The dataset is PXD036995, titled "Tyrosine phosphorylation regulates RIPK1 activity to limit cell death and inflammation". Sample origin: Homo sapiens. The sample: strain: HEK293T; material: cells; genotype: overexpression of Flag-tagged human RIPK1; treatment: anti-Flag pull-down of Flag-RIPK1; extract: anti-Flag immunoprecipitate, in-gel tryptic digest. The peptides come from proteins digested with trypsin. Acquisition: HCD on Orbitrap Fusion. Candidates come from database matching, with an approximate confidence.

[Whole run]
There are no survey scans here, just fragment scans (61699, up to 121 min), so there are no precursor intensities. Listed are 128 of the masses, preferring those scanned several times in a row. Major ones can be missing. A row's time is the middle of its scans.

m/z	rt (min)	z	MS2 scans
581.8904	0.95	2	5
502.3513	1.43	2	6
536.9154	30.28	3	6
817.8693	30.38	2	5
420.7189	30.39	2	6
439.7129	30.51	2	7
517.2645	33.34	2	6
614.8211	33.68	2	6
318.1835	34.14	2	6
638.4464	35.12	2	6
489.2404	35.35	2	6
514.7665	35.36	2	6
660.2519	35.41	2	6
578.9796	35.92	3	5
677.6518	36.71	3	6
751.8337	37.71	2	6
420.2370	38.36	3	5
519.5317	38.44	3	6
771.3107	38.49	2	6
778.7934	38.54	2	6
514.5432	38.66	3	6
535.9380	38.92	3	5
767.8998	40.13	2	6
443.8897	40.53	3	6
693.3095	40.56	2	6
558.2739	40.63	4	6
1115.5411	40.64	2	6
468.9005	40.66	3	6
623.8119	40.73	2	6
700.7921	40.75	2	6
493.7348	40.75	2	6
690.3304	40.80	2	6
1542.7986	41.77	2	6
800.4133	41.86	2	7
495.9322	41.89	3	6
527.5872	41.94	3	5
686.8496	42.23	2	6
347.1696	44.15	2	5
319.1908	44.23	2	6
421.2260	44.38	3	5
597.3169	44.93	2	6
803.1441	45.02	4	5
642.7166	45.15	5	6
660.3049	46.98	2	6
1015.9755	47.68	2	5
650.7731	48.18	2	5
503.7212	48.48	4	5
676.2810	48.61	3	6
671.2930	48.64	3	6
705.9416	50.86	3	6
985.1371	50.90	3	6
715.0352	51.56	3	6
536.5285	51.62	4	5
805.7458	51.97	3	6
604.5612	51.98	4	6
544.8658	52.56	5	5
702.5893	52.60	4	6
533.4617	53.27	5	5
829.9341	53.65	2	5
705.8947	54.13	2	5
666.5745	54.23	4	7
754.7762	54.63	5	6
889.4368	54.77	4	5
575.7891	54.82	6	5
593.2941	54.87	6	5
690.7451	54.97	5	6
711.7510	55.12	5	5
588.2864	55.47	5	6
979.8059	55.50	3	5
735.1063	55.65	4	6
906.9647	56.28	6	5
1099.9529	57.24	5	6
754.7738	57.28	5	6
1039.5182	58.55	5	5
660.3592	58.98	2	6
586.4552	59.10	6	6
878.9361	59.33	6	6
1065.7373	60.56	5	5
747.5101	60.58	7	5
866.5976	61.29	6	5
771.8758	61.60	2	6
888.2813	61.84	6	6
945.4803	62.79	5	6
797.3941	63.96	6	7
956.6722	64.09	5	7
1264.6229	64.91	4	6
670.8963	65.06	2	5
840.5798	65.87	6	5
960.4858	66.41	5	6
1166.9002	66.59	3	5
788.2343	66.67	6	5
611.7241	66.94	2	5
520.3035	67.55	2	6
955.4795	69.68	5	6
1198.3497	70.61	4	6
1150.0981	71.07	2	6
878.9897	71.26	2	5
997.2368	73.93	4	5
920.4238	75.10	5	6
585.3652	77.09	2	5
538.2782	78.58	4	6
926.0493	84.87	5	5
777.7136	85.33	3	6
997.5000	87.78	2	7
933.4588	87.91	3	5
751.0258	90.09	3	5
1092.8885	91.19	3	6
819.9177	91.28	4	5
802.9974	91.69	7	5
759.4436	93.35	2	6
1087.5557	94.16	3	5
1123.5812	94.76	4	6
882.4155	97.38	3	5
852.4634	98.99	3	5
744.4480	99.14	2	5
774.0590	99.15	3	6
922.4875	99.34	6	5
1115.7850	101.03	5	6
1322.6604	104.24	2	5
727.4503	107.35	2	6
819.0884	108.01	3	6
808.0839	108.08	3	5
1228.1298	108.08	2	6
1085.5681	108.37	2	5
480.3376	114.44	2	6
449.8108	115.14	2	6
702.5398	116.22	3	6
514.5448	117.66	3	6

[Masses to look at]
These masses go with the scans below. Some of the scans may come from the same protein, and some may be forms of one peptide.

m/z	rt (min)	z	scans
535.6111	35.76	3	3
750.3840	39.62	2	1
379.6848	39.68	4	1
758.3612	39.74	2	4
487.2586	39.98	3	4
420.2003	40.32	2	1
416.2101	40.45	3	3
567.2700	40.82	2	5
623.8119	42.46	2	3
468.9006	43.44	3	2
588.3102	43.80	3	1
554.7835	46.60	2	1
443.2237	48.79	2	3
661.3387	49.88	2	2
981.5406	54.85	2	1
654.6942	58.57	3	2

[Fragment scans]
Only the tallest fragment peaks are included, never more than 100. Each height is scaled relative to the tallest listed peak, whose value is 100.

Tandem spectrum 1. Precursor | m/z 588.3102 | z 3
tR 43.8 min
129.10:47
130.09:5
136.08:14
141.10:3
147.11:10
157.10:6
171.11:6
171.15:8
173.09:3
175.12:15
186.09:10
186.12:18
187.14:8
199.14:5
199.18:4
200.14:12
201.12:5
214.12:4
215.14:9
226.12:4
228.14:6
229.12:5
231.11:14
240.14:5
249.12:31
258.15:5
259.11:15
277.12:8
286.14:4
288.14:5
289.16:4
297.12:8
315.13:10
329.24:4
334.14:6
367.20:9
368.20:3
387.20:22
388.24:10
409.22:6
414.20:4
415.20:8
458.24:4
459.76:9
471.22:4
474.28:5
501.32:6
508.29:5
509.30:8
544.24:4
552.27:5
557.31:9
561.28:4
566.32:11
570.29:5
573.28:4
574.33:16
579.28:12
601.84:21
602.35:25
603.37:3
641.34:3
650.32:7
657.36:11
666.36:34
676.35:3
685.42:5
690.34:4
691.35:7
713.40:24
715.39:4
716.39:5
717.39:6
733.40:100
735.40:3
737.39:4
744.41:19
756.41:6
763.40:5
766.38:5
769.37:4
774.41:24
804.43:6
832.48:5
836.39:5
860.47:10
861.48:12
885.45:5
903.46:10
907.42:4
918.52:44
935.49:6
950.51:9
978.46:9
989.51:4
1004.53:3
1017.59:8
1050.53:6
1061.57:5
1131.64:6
Identified fragments:
- 175.12: y1
- 289.16: y2
- 388.24: y3
- 458.24: b4
- 501.32: y4
- 557.31: b5
- 713.40: b6
- 717.39: y6
- 756.41: y7-H2O
- 774.41: y7
- 860.47: b7
- 885.45: y8-H2O
- 903.46: y8
- 989.51: b8
- 1050.53: y9
Rank 1: TRAEVK(fo)FEGDTLVNR - good, 90%
Protein: Green fluorescent protein (GFP, P42212, Aequorea victoria)

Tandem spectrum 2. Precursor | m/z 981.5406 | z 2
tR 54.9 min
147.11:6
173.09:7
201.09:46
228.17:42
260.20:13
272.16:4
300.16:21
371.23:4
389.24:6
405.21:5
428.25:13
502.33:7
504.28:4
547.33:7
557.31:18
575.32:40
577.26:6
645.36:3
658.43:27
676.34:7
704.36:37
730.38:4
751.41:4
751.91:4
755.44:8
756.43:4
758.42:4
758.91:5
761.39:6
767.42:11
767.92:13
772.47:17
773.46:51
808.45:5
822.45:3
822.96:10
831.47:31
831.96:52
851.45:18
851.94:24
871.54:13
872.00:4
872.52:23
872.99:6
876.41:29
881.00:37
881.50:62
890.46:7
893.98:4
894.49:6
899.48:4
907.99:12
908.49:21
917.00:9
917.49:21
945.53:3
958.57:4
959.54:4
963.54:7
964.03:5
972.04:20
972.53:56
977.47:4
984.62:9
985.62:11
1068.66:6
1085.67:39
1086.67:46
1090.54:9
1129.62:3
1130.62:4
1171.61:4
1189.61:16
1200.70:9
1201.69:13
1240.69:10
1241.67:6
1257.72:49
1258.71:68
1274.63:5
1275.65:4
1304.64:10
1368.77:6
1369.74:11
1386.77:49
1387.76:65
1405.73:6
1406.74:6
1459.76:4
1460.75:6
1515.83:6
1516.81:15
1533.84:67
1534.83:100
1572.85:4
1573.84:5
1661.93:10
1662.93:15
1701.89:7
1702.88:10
Identified fragments:
- 147.11: y1
- 173.09: a2
- 201.09: b2
- 228.17: int. VK
- 260.20: y2
- 272.16: a3
- 300.16: b3
- 371.23: y3-H2O
- 389.24: y3
- 405.21: int. KFE
- 428.25: b4
- 502.33: y4
- 504.28: int. EVKF
- 547.33: a5
- 557.31: b5-H2O
- 575.32: b5
- 658.43: y5
- 704.36: b6
- 730.38: b13++
- 755.44: y6-NH3
- 758.91: y13-NH3++
- 761.39: b7
- 767.42: y13++
- 772.47: y6
- 822.96: y14-NH3++
- 831.47: y14++
- 831.96: y14++ 13C
- 851.45: b15++
- 851.94: b15++ 13C
- 871.54: y7
- 872.00: y15-H2O++
- 876.41: b8
- 881.00: y15++
- 881.50: y15++ 13C
- 899.48: b16-NH3++
- 907.99: b16++
- 908.49: b16++ 13C
- 945.53: y16++
- 972.04: parent-H2O++
- 972.53: parent-NH3++
- 977.47: b9
- 984.62: y8
- 1068.66: y9-NH3
- 1085.67: y9
- 1090.54: b10
- 1171.61: b11-H2O
- 1189.61: b11
- 1200.70: y10
- 1240.69: y11-NH3
- 1257.72: y11
- 1368.77: y12-H2O
- 1369.74: y12-NH3
- 1386.77: y12
- 1387.76: y12 13C
- 1459.76: b13
- 1515.83: y13-H2O
- 1516.81: y13-NH3
- 1533.84: y13
- 1572.85: b14
- 1573.84: b14 13C
- 1661.93: y14
- 1662.93: y14 13C
- 1701.89: b15
- 1702.88: b15 13C
Rank 1: AEVKFEGDTLVNRIELK selected as M+1 - good, 90%
Protein: Green fluorescent protein (GFP, P42212, Aequorea victoria)

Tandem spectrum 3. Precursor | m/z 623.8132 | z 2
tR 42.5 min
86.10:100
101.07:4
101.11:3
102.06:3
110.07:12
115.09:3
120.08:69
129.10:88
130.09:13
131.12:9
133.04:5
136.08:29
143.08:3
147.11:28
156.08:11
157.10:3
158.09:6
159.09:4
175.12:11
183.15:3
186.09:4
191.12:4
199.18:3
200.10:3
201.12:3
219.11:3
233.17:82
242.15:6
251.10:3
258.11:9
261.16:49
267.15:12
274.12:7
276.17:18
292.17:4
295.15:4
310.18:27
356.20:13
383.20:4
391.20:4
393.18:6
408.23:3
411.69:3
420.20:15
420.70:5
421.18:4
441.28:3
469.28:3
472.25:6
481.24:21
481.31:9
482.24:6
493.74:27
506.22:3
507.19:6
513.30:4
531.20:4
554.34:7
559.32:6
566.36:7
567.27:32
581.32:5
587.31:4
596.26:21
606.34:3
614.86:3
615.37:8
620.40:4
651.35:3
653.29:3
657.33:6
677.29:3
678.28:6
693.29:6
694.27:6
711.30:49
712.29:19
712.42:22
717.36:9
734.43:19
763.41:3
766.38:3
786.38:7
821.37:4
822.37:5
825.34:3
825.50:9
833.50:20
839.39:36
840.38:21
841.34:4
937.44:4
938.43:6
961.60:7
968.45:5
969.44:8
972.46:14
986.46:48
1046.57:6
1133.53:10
Identified fragments:
- 86.10: imm. L/I
- 101.11: imm. K
- 120.08: imm. F
- 129.10: y1-H2O
- 130.09: y1-NH3
- 136.08: imm. Y
- 147.11: y1
- 233.17: a2
- 261.16: b2
- 267.15: int. FF-CO
- 276.17: int. FK
- 292.17: y2-H2O
- 295.15: int. FF
- 310.18: y2
- 391.20: int. FKD
- 408.23: b3
- 411.69: y7-NH3++
- 420.20: y7++
- 481.24: y4
- 493.74: y8++
- 567.27: y9++
- 651.35: b5
- 693.29: y6-H2O
- 694.27: y6-NH3
- 711.30: y6
- 766.38: b6
- 821.37: y7-H2O
- 822.37: y7-NH3
- 839.39: y7
- 937.44: b8
- 968.45: y8-H2O
- 969.44: y8-NH3
- 986.46: y8
- 1133.53: y9
Rank 1: IFFKDDGNYK - firm, 99%
Protein: Green fluorescent protein (GFP, P42212, Aequorea victoria)

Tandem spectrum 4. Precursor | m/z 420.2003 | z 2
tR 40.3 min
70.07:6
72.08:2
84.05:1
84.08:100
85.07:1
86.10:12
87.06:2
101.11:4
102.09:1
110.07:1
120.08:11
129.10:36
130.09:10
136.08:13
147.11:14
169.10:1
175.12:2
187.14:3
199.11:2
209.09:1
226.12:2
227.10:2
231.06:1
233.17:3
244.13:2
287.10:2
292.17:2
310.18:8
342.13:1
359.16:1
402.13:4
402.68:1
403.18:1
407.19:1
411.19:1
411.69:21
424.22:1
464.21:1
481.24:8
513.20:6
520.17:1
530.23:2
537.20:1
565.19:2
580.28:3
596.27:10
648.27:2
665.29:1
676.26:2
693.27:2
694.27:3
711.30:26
Relative to scan 3, this peptide measures about 407.23 Da lighter. Shared peaks include scan 3's y1, y2, y4 and y6. Shifted by that mass: scan 3's b5 to 244.13 (b2 here), b6 to 359.16 (b3 here), b8 to 530.23 (b5 here).
Identified fragments:
- 84.08: imm. K-NH3
- 87.06: imm. N
- 101.11: a1
- 129.10: y1-H2O
- 130.09: y1-NH3
- 136.08: imm. Y
- 147.11: y1
- 226.12: b2-H2O
- 227.10: b2-NH3
- 231.06: int. DD
- 244.13: b2
- 287.10: int. DGN
- 292.17: y2-H2O
- 310.18: y2
- 342.13: b3-NH3
- 359.16: b3
- 402.13: int. DDGN
- 407.19: y3-NH3
- 411.19: parent-H2O++
- 411.69: parent-NH3++
- 424.22: y3
- 464.21: y4-NH3
- 481.24: y4
- 513.20: b5-NH3
- 530.23: b5
- 596.27: y5
- 676.26: b6-NH3
- 694.27: y6-NH3
- 711.30: y6
Rank 1: KDDGNYK - firm, 99%
Protein: Green fluorescent protein (GFP, P42212, Aequorea victoria)

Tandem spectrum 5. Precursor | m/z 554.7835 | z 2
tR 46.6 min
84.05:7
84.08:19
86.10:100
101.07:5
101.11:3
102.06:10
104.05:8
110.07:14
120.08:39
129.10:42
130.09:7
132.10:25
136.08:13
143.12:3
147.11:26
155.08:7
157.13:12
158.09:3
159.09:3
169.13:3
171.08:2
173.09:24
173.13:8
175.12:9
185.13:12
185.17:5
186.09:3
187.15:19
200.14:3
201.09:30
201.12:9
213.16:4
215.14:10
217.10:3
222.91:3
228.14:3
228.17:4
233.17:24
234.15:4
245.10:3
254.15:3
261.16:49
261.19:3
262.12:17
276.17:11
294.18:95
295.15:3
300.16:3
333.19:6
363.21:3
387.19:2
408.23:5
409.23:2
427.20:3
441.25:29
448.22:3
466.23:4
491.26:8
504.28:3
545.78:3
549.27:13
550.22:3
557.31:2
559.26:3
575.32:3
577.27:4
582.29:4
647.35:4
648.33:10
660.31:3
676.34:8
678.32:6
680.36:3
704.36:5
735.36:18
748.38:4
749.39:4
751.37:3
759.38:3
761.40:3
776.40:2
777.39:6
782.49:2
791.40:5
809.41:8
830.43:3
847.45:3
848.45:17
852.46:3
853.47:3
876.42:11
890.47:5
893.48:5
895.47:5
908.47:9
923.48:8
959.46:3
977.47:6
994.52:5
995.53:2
Identified fragments:
- 84.05: imm. E-H2O
- 84.08: imm. K-NH3
- 86.10: imm. L/I
- 101.11: imm. K
- 102.06: imm. E
- 120.08: imm. F
- 132.10: y1
- 173.09: a2
- 201.09: b2
- 215.14: y2-H2O
- 300.16: b3
- 387.19: y4-H2O
- 504.28: int. EVKF
- 545.78: parent-H2O++
- 557.31: b5-H2O
- 575.32: b5
- 704.36: b6
- 761.40: b7
- 791.40: y7-H2O
- 809.41: y7
- 876.42: b8
- 890.47: y8-H2O
- 908.47: y8
- 959.46: b9-H2O
- 977.47: b9
Rank 1: AEVKFEGDTL - firm, 99%
Protein: Green fluorescent protein (GFP, P42212, Aequorea victoria)

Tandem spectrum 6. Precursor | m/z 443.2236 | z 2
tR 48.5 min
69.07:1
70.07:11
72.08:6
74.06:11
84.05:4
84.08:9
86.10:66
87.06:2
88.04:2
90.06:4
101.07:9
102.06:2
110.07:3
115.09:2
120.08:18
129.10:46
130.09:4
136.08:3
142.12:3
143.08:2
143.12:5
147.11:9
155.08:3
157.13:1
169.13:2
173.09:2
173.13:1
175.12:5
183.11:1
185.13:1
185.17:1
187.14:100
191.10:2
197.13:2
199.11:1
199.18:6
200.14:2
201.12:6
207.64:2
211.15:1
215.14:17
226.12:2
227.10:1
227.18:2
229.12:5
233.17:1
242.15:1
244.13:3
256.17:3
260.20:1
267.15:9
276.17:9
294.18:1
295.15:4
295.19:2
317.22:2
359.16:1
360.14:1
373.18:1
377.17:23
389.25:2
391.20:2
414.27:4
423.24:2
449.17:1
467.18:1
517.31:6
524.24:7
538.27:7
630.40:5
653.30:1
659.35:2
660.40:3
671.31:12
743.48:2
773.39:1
Identified fragments:
- 74.06: a1
- 84.08: imm. K-NH3
- 86.10: imm. L/I
- 88.04: imm. D
- 120.08: imm. F
- 187.14: a2
- 197.13: b2-H2O
- 215.14: b2
- 244.13: int. KD
- 267.15: int. FF-CO
- 276.17: int. FK
- 295.15: int. FF
- 359.16: y3-H2O
- 360.14: y3-NH3
- 377.17: y3
- 391.20: int. FKD
- 423.24: int. FFK
- 524.24: y4
- 538.27: int. FFKD
- 653.30: y5-H2O
- 671.31: y5
Rank 1: TIFFKDD - fair, 80%
Protein: Green fluorescent protein (GFP, P42212, Aequorea victoria), if the peptide is right

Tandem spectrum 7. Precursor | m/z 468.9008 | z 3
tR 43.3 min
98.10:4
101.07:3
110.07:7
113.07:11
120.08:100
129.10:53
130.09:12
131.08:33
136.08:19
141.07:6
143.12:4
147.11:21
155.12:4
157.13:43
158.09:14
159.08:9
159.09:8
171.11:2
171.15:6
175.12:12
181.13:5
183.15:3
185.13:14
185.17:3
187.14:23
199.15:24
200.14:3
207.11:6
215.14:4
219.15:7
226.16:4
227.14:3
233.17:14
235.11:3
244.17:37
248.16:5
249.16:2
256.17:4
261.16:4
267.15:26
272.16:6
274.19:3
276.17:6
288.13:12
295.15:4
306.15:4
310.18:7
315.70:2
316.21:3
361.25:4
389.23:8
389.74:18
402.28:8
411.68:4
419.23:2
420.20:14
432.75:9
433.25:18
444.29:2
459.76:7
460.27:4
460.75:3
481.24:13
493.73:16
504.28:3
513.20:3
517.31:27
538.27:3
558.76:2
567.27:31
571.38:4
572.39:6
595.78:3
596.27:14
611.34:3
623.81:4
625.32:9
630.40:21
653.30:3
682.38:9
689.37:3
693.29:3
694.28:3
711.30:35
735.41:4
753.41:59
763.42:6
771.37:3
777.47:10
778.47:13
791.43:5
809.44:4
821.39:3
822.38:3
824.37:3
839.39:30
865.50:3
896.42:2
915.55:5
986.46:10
Compared with scan 3, the neutral mass is about 158.07 Da heavier. The peaks in common include scan 3's y2, y4, y6, y7, y7++, y8, y8++ and y9++. Moved by the same mass: scan 3's b2 to 419.23 (b3 here).
Identified fragments:
- 120.08: imm. F
- 129.10: y1-H2O
- 130.09: y1-NH3
- 131.08: a1
- 136.08: imm. Y
- 147.11: y1
- 159.08: b1
- 244.17: a2
- 272.16: b2
- 310.18: y2
- 411.68: y7-NH3++
- 419.23: b3
- 420.20: y7++
- 481.24: y4
- 493.73: y8++
- 538.27: int. FFKD
- 558.76: y9-NH3++
- 567.27: y9++
- 596.27: y5
- 623.81: y10++
- 693.29: y6-H2O
- 694.28: y6-NH3
- 711.30: y6
- 821.39: y7-H2O
- 839.39: y7
- 986.46: y8
Rank 1: (cam)-TIFFKDDGNYK - good, 85%
Protein: Green fluorescent protein (GFP, P42212, Aequorea victoria)

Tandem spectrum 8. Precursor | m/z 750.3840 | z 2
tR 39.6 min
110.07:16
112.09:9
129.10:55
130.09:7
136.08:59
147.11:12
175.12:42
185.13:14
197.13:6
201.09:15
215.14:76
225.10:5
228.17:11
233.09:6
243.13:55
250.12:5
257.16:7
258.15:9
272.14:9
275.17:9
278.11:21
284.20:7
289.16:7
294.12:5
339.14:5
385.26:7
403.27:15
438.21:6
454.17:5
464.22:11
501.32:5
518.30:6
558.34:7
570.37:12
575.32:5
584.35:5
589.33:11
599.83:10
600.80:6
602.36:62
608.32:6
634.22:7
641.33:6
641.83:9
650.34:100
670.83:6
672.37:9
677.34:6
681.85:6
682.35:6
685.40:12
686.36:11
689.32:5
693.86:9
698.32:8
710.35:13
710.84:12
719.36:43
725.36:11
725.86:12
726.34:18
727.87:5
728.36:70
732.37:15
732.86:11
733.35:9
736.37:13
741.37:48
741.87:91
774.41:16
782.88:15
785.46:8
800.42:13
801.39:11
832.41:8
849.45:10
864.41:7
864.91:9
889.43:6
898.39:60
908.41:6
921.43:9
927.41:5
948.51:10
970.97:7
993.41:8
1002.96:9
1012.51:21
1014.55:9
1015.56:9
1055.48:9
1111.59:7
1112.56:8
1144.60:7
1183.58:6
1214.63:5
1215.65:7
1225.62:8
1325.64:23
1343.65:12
Relative to scan 1, this peptide measures about 263.16 Da lighter. Recurring here: that scan's y1, y2, y4 and y7. Moved by the same mass: that scan's b8 to 726.34 (b6 here).
Identified fragments:
- 112.09: imm. R-NH3
- 175.12: y1
- 201.09: b2
- 272.14: y2-NH3
- 289.16: y2
- 501.32: y4
- 575.32: b5
- 584.35: y5-H2O
- 600.80: y10++
- 602.36: y5
- 641.33: y11-H2O++
- 641.83: y11-NH3++
- 650.34: y11++
- 726.34: b6
- 741.37: parent-H2O++
- 741.87: parent-NH3++
- 774.41: y7
- 898.39: b8
- 908.41: y8-NH3
- 1055.48: y9-NH3
- 1183.58: y10-NH3
- 1325.64: b12
Rank 1: AEVKFEGDTLVNR with a sodium ion in place of a proton (+21.982 Da); the site is not settled - good, 90%
Protein: Green fluorescent protein (GFP, P42212, Aequorea victoria)

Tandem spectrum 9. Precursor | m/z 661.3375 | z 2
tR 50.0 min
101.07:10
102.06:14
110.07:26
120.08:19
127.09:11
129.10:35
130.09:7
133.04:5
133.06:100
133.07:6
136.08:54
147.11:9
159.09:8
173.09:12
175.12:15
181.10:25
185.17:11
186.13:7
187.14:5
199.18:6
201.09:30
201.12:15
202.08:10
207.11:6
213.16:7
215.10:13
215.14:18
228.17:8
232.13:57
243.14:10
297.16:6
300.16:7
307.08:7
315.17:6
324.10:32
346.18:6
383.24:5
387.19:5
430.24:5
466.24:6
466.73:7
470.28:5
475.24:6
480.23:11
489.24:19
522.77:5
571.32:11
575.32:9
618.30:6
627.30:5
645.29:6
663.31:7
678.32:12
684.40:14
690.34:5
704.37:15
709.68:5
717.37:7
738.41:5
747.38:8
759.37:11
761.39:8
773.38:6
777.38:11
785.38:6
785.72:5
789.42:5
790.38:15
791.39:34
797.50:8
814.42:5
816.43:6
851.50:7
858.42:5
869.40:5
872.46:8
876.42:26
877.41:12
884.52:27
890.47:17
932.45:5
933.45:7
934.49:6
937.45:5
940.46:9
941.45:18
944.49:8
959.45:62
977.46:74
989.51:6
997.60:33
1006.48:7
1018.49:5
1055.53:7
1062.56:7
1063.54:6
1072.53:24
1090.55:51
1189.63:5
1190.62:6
Relative to scan 5, this peptide measures about 213.11 Da heavier. The peaks in common include that scan's b2, b3, b5, b6, b7, b8 and b9.
Identified fragments:
- 102.06: imm. E
- 120.08: imm. F
- 133.06: y1
- 173.09: a2
- 185.17: int. LV-CO
- 187.14: int. TL-CO
- 201.09: b2
- 213.16: int. LV
- 215.10: y2-NH3
- 215.14: int. TL
- 228.17: int. VK
- 232.13: y2
- 300.16: b3
- 387.19: int. GDTL
- 480.23: b9-H2O++
- 489.24: b9++
- 575.32: b5
- 704.37: b6
- 761.39: b7
- 876.42: b8
- 877.41: y8-NH3
- 959.45: b9-H2O
- 977.46: b9
- 1062.56: a10
- 1072.53: b10-H2O
- 1090.55: b10
- 1189.63: b11
- 1190.62: b11 13C
Rank 1: AEVKFEGDTLVN - firm, 99%
Protein: Green fluorescent protein (GFP, P42212, Aequorea victoria)

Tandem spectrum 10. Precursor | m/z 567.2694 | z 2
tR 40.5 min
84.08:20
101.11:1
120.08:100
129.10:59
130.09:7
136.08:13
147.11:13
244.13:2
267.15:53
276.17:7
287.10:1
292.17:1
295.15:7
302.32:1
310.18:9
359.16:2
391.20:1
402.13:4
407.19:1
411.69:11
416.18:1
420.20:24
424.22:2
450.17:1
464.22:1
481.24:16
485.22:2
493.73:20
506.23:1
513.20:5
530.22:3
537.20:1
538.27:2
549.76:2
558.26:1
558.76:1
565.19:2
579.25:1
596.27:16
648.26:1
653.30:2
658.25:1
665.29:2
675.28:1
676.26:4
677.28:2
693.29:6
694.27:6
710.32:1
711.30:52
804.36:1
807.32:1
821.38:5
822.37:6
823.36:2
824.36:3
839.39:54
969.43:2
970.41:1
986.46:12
Relative to scan 3, this peptide measures about 113.09 Da lighter. The peaks in common include scan 3's y1, y2, y4, y6, y7, y7++, y8 and y8++. Shifted by that mass: that scan's b3 to 295.15 (b2 here), b5 to 538.27 (b4 here), b6 to 653.30 (b5 here), b8 to 824.36 (b7 here).
Identified fragments:
- 84.08: imm. K-NH3
- 101.11: imm. K
- 120.08: imm. F
- 129.10: y1-H2O
- 130.09: y1-NH3
- 136.08: imm. Y
- 147.11: y1
- 244.13: int. KD
- 267.15: a2
- 276.17: int. FK
- 287.10: int. DGN
- 292.17: y2-H2O
- 295.15: b2
- 310.18: y2
- 359.16: int. KDD
- 391.20: int. FKD
- 402.13: int. DDGN
- 407.19: y3-NH3
- 411.69: y7-NH3++
- 416.18: int. KDDG
- 420.20: y7++
- 424.22: y3
- 450.17: int. DGNY
- 464.22: y4-NH3
- 481.24: y4
- 485.22: b8-H2O++
- 493.73: y8++
- 506.23: int. FKDD
- 538.27: b4
- 558.26: parent-H2O++
- 558.76: parent-H2O++ 13C
- 579.25: y5-NH3
- 596.27: y5
- 653.30: b5
- 693.29: b6-NH3
- 694.27: y6-NH3
- 710.32: b6
- 711.30: y6
- 821.38: y7-H2O
- 822.37: y7-NH3
- 824.36: b7
- 839.39: y7
- 969.43: y8-NH3
- 986.46: y8
Rank 1: FFKDDGNYK - firm, 99%
Protein: Green fluorescent protein (GFP, P42212, Aequorea victoria)

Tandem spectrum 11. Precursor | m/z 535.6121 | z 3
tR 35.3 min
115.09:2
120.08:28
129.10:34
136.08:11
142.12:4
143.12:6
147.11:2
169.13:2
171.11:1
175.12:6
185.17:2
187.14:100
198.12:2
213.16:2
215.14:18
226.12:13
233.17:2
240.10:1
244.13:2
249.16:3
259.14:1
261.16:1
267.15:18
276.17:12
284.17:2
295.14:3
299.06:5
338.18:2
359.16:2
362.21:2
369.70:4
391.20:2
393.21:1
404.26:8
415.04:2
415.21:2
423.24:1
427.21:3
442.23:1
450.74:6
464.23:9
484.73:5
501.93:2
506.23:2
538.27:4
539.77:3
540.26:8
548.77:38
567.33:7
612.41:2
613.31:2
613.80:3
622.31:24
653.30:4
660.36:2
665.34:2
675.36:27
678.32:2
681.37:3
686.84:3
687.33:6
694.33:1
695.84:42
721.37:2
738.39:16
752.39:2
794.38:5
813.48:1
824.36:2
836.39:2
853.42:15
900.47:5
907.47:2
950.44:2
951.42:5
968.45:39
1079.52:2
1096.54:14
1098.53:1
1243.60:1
Identified fragments:
- 120.08: imm. F
- 136.08: imm. Y
- 175.12: y1
- 187.14: a2
- 215.14: b2
- 233.17: int. IF-CO
- 244.13: int. KD
- 259.14: y2-NH3
- 261.16: int. IF
- 267.15: int. FF-CO
- 276.17: y2
- 284.17: y4++
- 295.14: int. FF
- 359.16: int. KDD
- 362.21: b3
- 369.70: y6++
- 391.20: int. FKD
- 404.26: y3
- 415.21: y10+++
- 423.24: int. FFK
- 427.21: y7++
- 464.23: y11+++
- 484.73: y8++
- 501.93: y12+++
- 506.23: int. FKDD
- 538.27: int. FFKD
- 539.77: y9-H2O++
- 540.26: y9-NH3++
- 548.77: y9++
- 567.33: y4
- 613.31: y10-H2O++
- 613.80: y10-NH3++
- 622.31: y10++
- 681.37: y5
- 686.84: y11-H2O++
- 687.33: y11-NH3++
- 695.84: y11++
- 721.37: y6-NH3
- 738.39: y6
- 752.39: b6
- 836.39: y7-NH3
- 853.42: y7
- 950.44: y8-H2O
- 951.42: y8-NH3
- 968.45: y8
- 1079.52: y9-NH3
- 1096.54: y9
- 1243.60: y10
Rank 1: TIFFKDDGNYKTR - firm, 99%
Protein: Green fluorescent protein (GFP, P42212, Aequorea victoria)

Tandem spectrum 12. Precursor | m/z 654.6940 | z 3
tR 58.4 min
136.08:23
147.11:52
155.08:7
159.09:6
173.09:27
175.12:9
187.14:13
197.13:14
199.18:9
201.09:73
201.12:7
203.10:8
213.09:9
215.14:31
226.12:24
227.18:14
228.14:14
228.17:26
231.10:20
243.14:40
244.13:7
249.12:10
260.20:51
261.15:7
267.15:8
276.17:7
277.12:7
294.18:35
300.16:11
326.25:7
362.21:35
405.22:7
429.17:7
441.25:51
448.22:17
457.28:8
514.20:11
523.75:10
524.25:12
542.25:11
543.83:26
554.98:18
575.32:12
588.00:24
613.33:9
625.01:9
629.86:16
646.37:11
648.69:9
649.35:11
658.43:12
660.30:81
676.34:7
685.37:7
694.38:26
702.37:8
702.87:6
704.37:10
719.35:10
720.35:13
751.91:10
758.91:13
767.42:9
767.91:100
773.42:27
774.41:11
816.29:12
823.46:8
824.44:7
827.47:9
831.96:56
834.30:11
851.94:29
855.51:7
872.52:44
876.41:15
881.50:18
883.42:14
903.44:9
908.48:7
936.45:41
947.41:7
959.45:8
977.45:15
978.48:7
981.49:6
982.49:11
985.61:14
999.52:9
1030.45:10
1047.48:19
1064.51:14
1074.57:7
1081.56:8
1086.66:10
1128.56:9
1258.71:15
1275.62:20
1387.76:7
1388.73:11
Against scan 9, this peptide measures about 640.40 Da heavier. The peaks in common include that scan's b2, b3, b5, b6, b8 and b9. Shifted by that mass: scan 9's y2 to 872.52 (y7 here).
Identified fragments:
- 147.11: y1
- 173.09: a2
- 201.09: b2
- 260.20: y2
- 300.16: b3
- 405.22: int. KFE
- 543.83: y9++
- 554.98: y14+++
- 575.32: b5
- 588.00: y15+++
- 629.86: y11++
- 648.69: parent-H2O+++
- 658.43: y5
- 685.37: y12-H2O++
- 694.38: y12++
- 704.37: b6
- 758.91: y13-H2O++
- 767.91: y13++
- 831.96: y14++
- 851.94: b15++
- 855.51: y7-NH3
- 872.52: y7
- 876.41: b8
- 881.50: y15++
- 908.48: b16++
- 959.45: b9-H2O
- 977.45: b9
- 985.61: y8
- 1086.66: y9
- 1258.71: y11
- 1387.76: y12
Rank 1: AEVKFEGDTLVN(deam)RIELK - good, 95%
Protein: Green fluorescent protein (GFP, P42212, Aequorea victoria)

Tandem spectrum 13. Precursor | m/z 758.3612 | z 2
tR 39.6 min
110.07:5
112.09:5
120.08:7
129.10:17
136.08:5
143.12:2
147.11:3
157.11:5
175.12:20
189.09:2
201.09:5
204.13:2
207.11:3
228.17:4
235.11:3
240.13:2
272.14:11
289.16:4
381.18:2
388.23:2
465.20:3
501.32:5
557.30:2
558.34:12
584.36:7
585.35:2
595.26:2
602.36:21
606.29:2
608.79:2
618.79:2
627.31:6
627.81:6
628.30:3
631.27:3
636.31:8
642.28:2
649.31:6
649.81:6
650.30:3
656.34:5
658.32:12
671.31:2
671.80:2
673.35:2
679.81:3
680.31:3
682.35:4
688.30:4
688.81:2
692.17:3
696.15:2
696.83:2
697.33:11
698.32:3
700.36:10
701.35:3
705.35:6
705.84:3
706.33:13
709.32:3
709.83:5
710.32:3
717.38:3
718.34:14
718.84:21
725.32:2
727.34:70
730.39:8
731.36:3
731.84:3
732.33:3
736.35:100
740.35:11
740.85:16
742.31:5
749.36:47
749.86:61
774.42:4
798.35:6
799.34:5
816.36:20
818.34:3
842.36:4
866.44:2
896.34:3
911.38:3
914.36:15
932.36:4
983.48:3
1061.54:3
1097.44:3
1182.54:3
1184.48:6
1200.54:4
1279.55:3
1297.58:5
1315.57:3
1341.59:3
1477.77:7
Compared with scan 8, this peptide measures about 15.95 Da heavier. Shared peaks include scan 8's b2, y1, y2, y4, y5 and y7. Moved by the same mass, divided by the ion's charge: that scan's b6 to 742.31, b8 to 914.36, b12 to 1341.59, y10++ to 608.79, y11++ to 658.32.
Identified fragments:
- 112.09: imm. R-NH3
- 120.08: imm. F
- 157.11: y1-H2O
- 175.12: y1
- 201.09: b2
- 272.14: y2-NH3
- 289.16: y2
- 388.23: y3
- 501.32: y4
- 557.30: b5-H2O
- 584.36: y5-H2O
- 585.35: y5-NH3
- 602.36: y5
- 608.79: y10++
- 649.31: y11-H2O++
- 649.81: y11-NH3++
- 658.32: y11++
- 671.31: b12++
- 700.36: y6-NH3
- 717.38: y6
- 742.31: b6
- 749.36: parent-H2O++
- 749.86: parent-NH3++
- 774.42: y7
- 799.34: b7
- 896.34: b8-H2O
- 914.36: b8
- 1341.59: b12
Rank 1: AEVKFEGDTLVNR with a calcium ion in place of two protons (+37.947 Da) (unlocalised) - good, 90%
Protein: Green fluorescent protein (GFP, P42212, Aequorea victoria)

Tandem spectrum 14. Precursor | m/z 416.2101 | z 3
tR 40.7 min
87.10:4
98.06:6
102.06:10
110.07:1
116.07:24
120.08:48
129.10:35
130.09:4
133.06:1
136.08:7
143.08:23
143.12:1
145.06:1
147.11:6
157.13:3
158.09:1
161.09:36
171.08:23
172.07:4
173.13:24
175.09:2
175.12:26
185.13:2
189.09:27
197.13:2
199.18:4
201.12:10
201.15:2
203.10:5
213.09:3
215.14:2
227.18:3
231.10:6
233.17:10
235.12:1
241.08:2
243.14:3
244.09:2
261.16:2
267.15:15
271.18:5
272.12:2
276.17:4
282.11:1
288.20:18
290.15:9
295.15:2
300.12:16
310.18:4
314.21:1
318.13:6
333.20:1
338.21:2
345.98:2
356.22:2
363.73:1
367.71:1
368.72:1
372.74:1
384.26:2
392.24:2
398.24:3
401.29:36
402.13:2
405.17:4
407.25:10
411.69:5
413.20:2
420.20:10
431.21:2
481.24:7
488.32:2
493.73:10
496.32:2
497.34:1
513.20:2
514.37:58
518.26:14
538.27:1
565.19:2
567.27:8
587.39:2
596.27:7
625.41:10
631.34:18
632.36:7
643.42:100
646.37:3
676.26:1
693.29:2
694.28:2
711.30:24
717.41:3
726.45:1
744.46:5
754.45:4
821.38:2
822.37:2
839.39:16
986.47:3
Same neutral mass as scan 3, at another charge, but 2 min earlier. Recurring here: scan 3's y2, y4, y6, y7, y7++, y8, y8++ and y9++.
Identified fragments:
- 120.08: imm. F
- 129.10: y1-H2O
- 130.09: y1-NH3
- 136.08: imm. Y
- 147.11: y1
- 233.17: a2
- 261.16: b2
- 310.18: y2
- 402.13: int. DDGN
- 411.69: y7-NH3++
- 420.20: y7++
- 481.24: y4
- 493.73: y8++
- 538.27: int. FFKD
- 567.27: y9++
- 596.27: y5
- 693.29: y6-H2O
- 711.30: y6
- 821.38: y7-H2O
- 822.37: y7-NH3
- 839.39: y7
- 986.47: y8
Rank 1: IFFKDDGNYK - firm, 99%
Protein: Green fluorescent protein (GFP, P42212, Aequorea victoria)

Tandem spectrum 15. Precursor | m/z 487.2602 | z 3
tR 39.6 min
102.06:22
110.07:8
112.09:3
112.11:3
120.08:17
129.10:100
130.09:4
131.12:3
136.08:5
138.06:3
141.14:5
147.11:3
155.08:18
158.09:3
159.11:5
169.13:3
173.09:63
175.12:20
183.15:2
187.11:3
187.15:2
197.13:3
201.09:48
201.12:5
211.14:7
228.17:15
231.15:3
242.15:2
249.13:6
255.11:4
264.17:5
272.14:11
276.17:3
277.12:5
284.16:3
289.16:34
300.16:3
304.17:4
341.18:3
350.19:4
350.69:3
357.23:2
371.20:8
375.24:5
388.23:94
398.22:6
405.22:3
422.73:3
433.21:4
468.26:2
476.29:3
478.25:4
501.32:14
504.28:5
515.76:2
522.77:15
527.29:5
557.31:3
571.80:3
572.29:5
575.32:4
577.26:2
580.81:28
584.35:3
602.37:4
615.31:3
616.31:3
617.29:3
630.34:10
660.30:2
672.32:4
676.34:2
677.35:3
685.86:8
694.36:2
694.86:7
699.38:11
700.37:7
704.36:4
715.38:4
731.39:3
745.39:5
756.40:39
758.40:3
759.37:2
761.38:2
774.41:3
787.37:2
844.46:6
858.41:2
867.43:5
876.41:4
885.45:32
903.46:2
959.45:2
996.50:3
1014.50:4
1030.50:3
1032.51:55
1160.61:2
Relative to scan 8, the neutral mass is about 39.99 Da lighter. Shared peaks include that scan's b2, b5, y1, y2, y4 and y5. Moved by the same mass, divided by the ion's charge: that scan's b8 to 858.41, y10++ to 580.81, y11++ to 630.34.
Identified fragments:
- 102.06: imm. E
- 112.09: imm. R-NH3
- 120.08: imm. F
- 158.09: y1-NH3
- 173.09: a2
- 175.12: y1
- 201.09: b2
- 228.17: int. VK
- 249.13: int. FE-CO
- 272.14: y2-NH3
- 276.17: int. KF
- 277.12: int. FE
- 289.16: y2
- 350.19: y6++
- 371.20: y3-NH3
- 375.24: int. VKF
- 388.23: y3
- 405.22: int. KFE
- 501.32: y4
- 504.28: int. EVKF
- 557.31: b5-H2O
- 571.80: y10-H2O++
- 572.29: y10-NH3++
- 575.32: b5
- 580.81: y10++
- 584.35: y5-H2O
- 602.37: y5
- 630.34: y11++
- 685.86: y12-H2O++
- 694.86: y12++
- 699.38: y6
- 704.36: b6
- 756.40: y7
- 761.38: b7
- 858.41: b8
- 867.43: y8-H2O
- 885.45: y8
- 959.45: b9
- 1014.50: y9-H2O
- 1032.51: y9
- 1160.61: y10
Rank 1: AEVKFEGD(-h2o)TLVNR - fair, 75%; AEVKFEGDT(-h2o)LVNR - speculative, 15%
Protein: Green fluorescent protein (GFP, P42212, Aequorea victoria)

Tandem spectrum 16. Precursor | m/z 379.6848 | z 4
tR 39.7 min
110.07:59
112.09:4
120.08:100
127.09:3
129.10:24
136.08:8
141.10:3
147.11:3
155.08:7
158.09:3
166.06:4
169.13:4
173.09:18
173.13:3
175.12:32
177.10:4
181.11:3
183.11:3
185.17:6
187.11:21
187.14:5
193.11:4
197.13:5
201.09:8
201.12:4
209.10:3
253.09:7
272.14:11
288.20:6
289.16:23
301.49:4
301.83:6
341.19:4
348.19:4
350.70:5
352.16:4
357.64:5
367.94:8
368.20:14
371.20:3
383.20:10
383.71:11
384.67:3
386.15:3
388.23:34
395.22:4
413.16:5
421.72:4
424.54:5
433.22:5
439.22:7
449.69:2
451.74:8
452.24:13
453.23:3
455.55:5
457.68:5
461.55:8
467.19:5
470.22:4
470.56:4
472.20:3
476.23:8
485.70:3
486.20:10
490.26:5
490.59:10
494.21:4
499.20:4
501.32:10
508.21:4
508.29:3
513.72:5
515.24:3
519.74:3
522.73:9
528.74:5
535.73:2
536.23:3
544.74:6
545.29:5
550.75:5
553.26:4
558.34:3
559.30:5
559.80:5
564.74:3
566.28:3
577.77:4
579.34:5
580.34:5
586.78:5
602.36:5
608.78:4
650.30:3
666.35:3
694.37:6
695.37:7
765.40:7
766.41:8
The same neutral mass as scan 13, in a different charge state and at about the same time. A modification may sit on another residue here, which would move the fragments between the two sites. Shared peaks include scan 13's b2, y1, y2, y3, y4 and y5.
Identified fragments:
- 112.09: imm. R-NH3
- 120.08: imm. F
- 158.09: y1-NH3
- 173.09: a2
- 175.12: y1
- 201.09: b2
- 272.14: y2-NH3
- 289.16: y2
- 371.20: y3-NH3
- 388.23: y3
- 439.22: y11+++
- 457.68: b8++
- 499.20: b9-H2O++
- 501.32: y4
- 508.21: b9++
- 535.73: y9-H2O++
- 536.23: y9-NH3++
- 544.74: y9++
- 602.36: y5
Rank 1: AEVKFEGDTLVNR, carrying a calcium ion in place of two protons (+37.947 Da) at an undetermined site - good, 90%
Protein: Green fluorescent protein (GFP, P42212, Aequorea victoria)

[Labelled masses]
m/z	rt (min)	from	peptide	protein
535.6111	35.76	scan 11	TIFFKDDGNYKTR	GFP
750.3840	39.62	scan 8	AEVKFEGDTLVNR with a sodium ion in place of a proton (+21.982 Da); the site is not settled	GFP
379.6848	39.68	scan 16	AEVKFEGDTLVNR with a calcium ion in place of two protons (+37.947 Da); the site is not settled	GFP
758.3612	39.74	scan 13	AEVKFEGDTLVNR plus a calcium ion in place of two protons (+37.947 Da), site not determined	GFP
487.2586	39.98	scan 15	AEVKFEGD(-h2o)TLVNR (site uncertain)	GFP
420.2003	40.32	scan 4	KDDGNYK	GFP
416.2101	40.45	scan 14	IFFKDDGNYK	GFP
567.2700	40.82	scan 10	FFKDDGNYK	GFP
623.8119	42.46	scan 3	IFFKDDGNYK	GFP
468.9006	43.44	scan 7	(cam)-TIFFKDDGNYK	GFP
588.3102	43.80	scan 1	TRAEVK(fo)FEGDTLVNR	GFP
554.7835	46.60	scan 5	AEVKFEGDTL	GFP
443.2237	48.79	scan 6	TIFFKDD (uncertain)	GFP, if the peptide is right
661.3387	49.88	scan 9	AEVKFEGDTLVN	GFP
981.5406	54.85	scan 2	AEVKFEGDTLVNRIELK selected as M+1	GFP
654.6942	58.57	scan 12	AEVKFEGDTLVN(deam)RIELK	GFP

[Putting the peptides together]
- Scans 1, 2, 3, 4, 5, 7, 8, 9, 10, 11, 12, 13, 14, 15 and 16: 10 peptides of Green fluorescent protein (GFP, P42212, Aequorea victoria). These scans cover residues 97-126 of its 238 residues. Scan 6 may belong here too.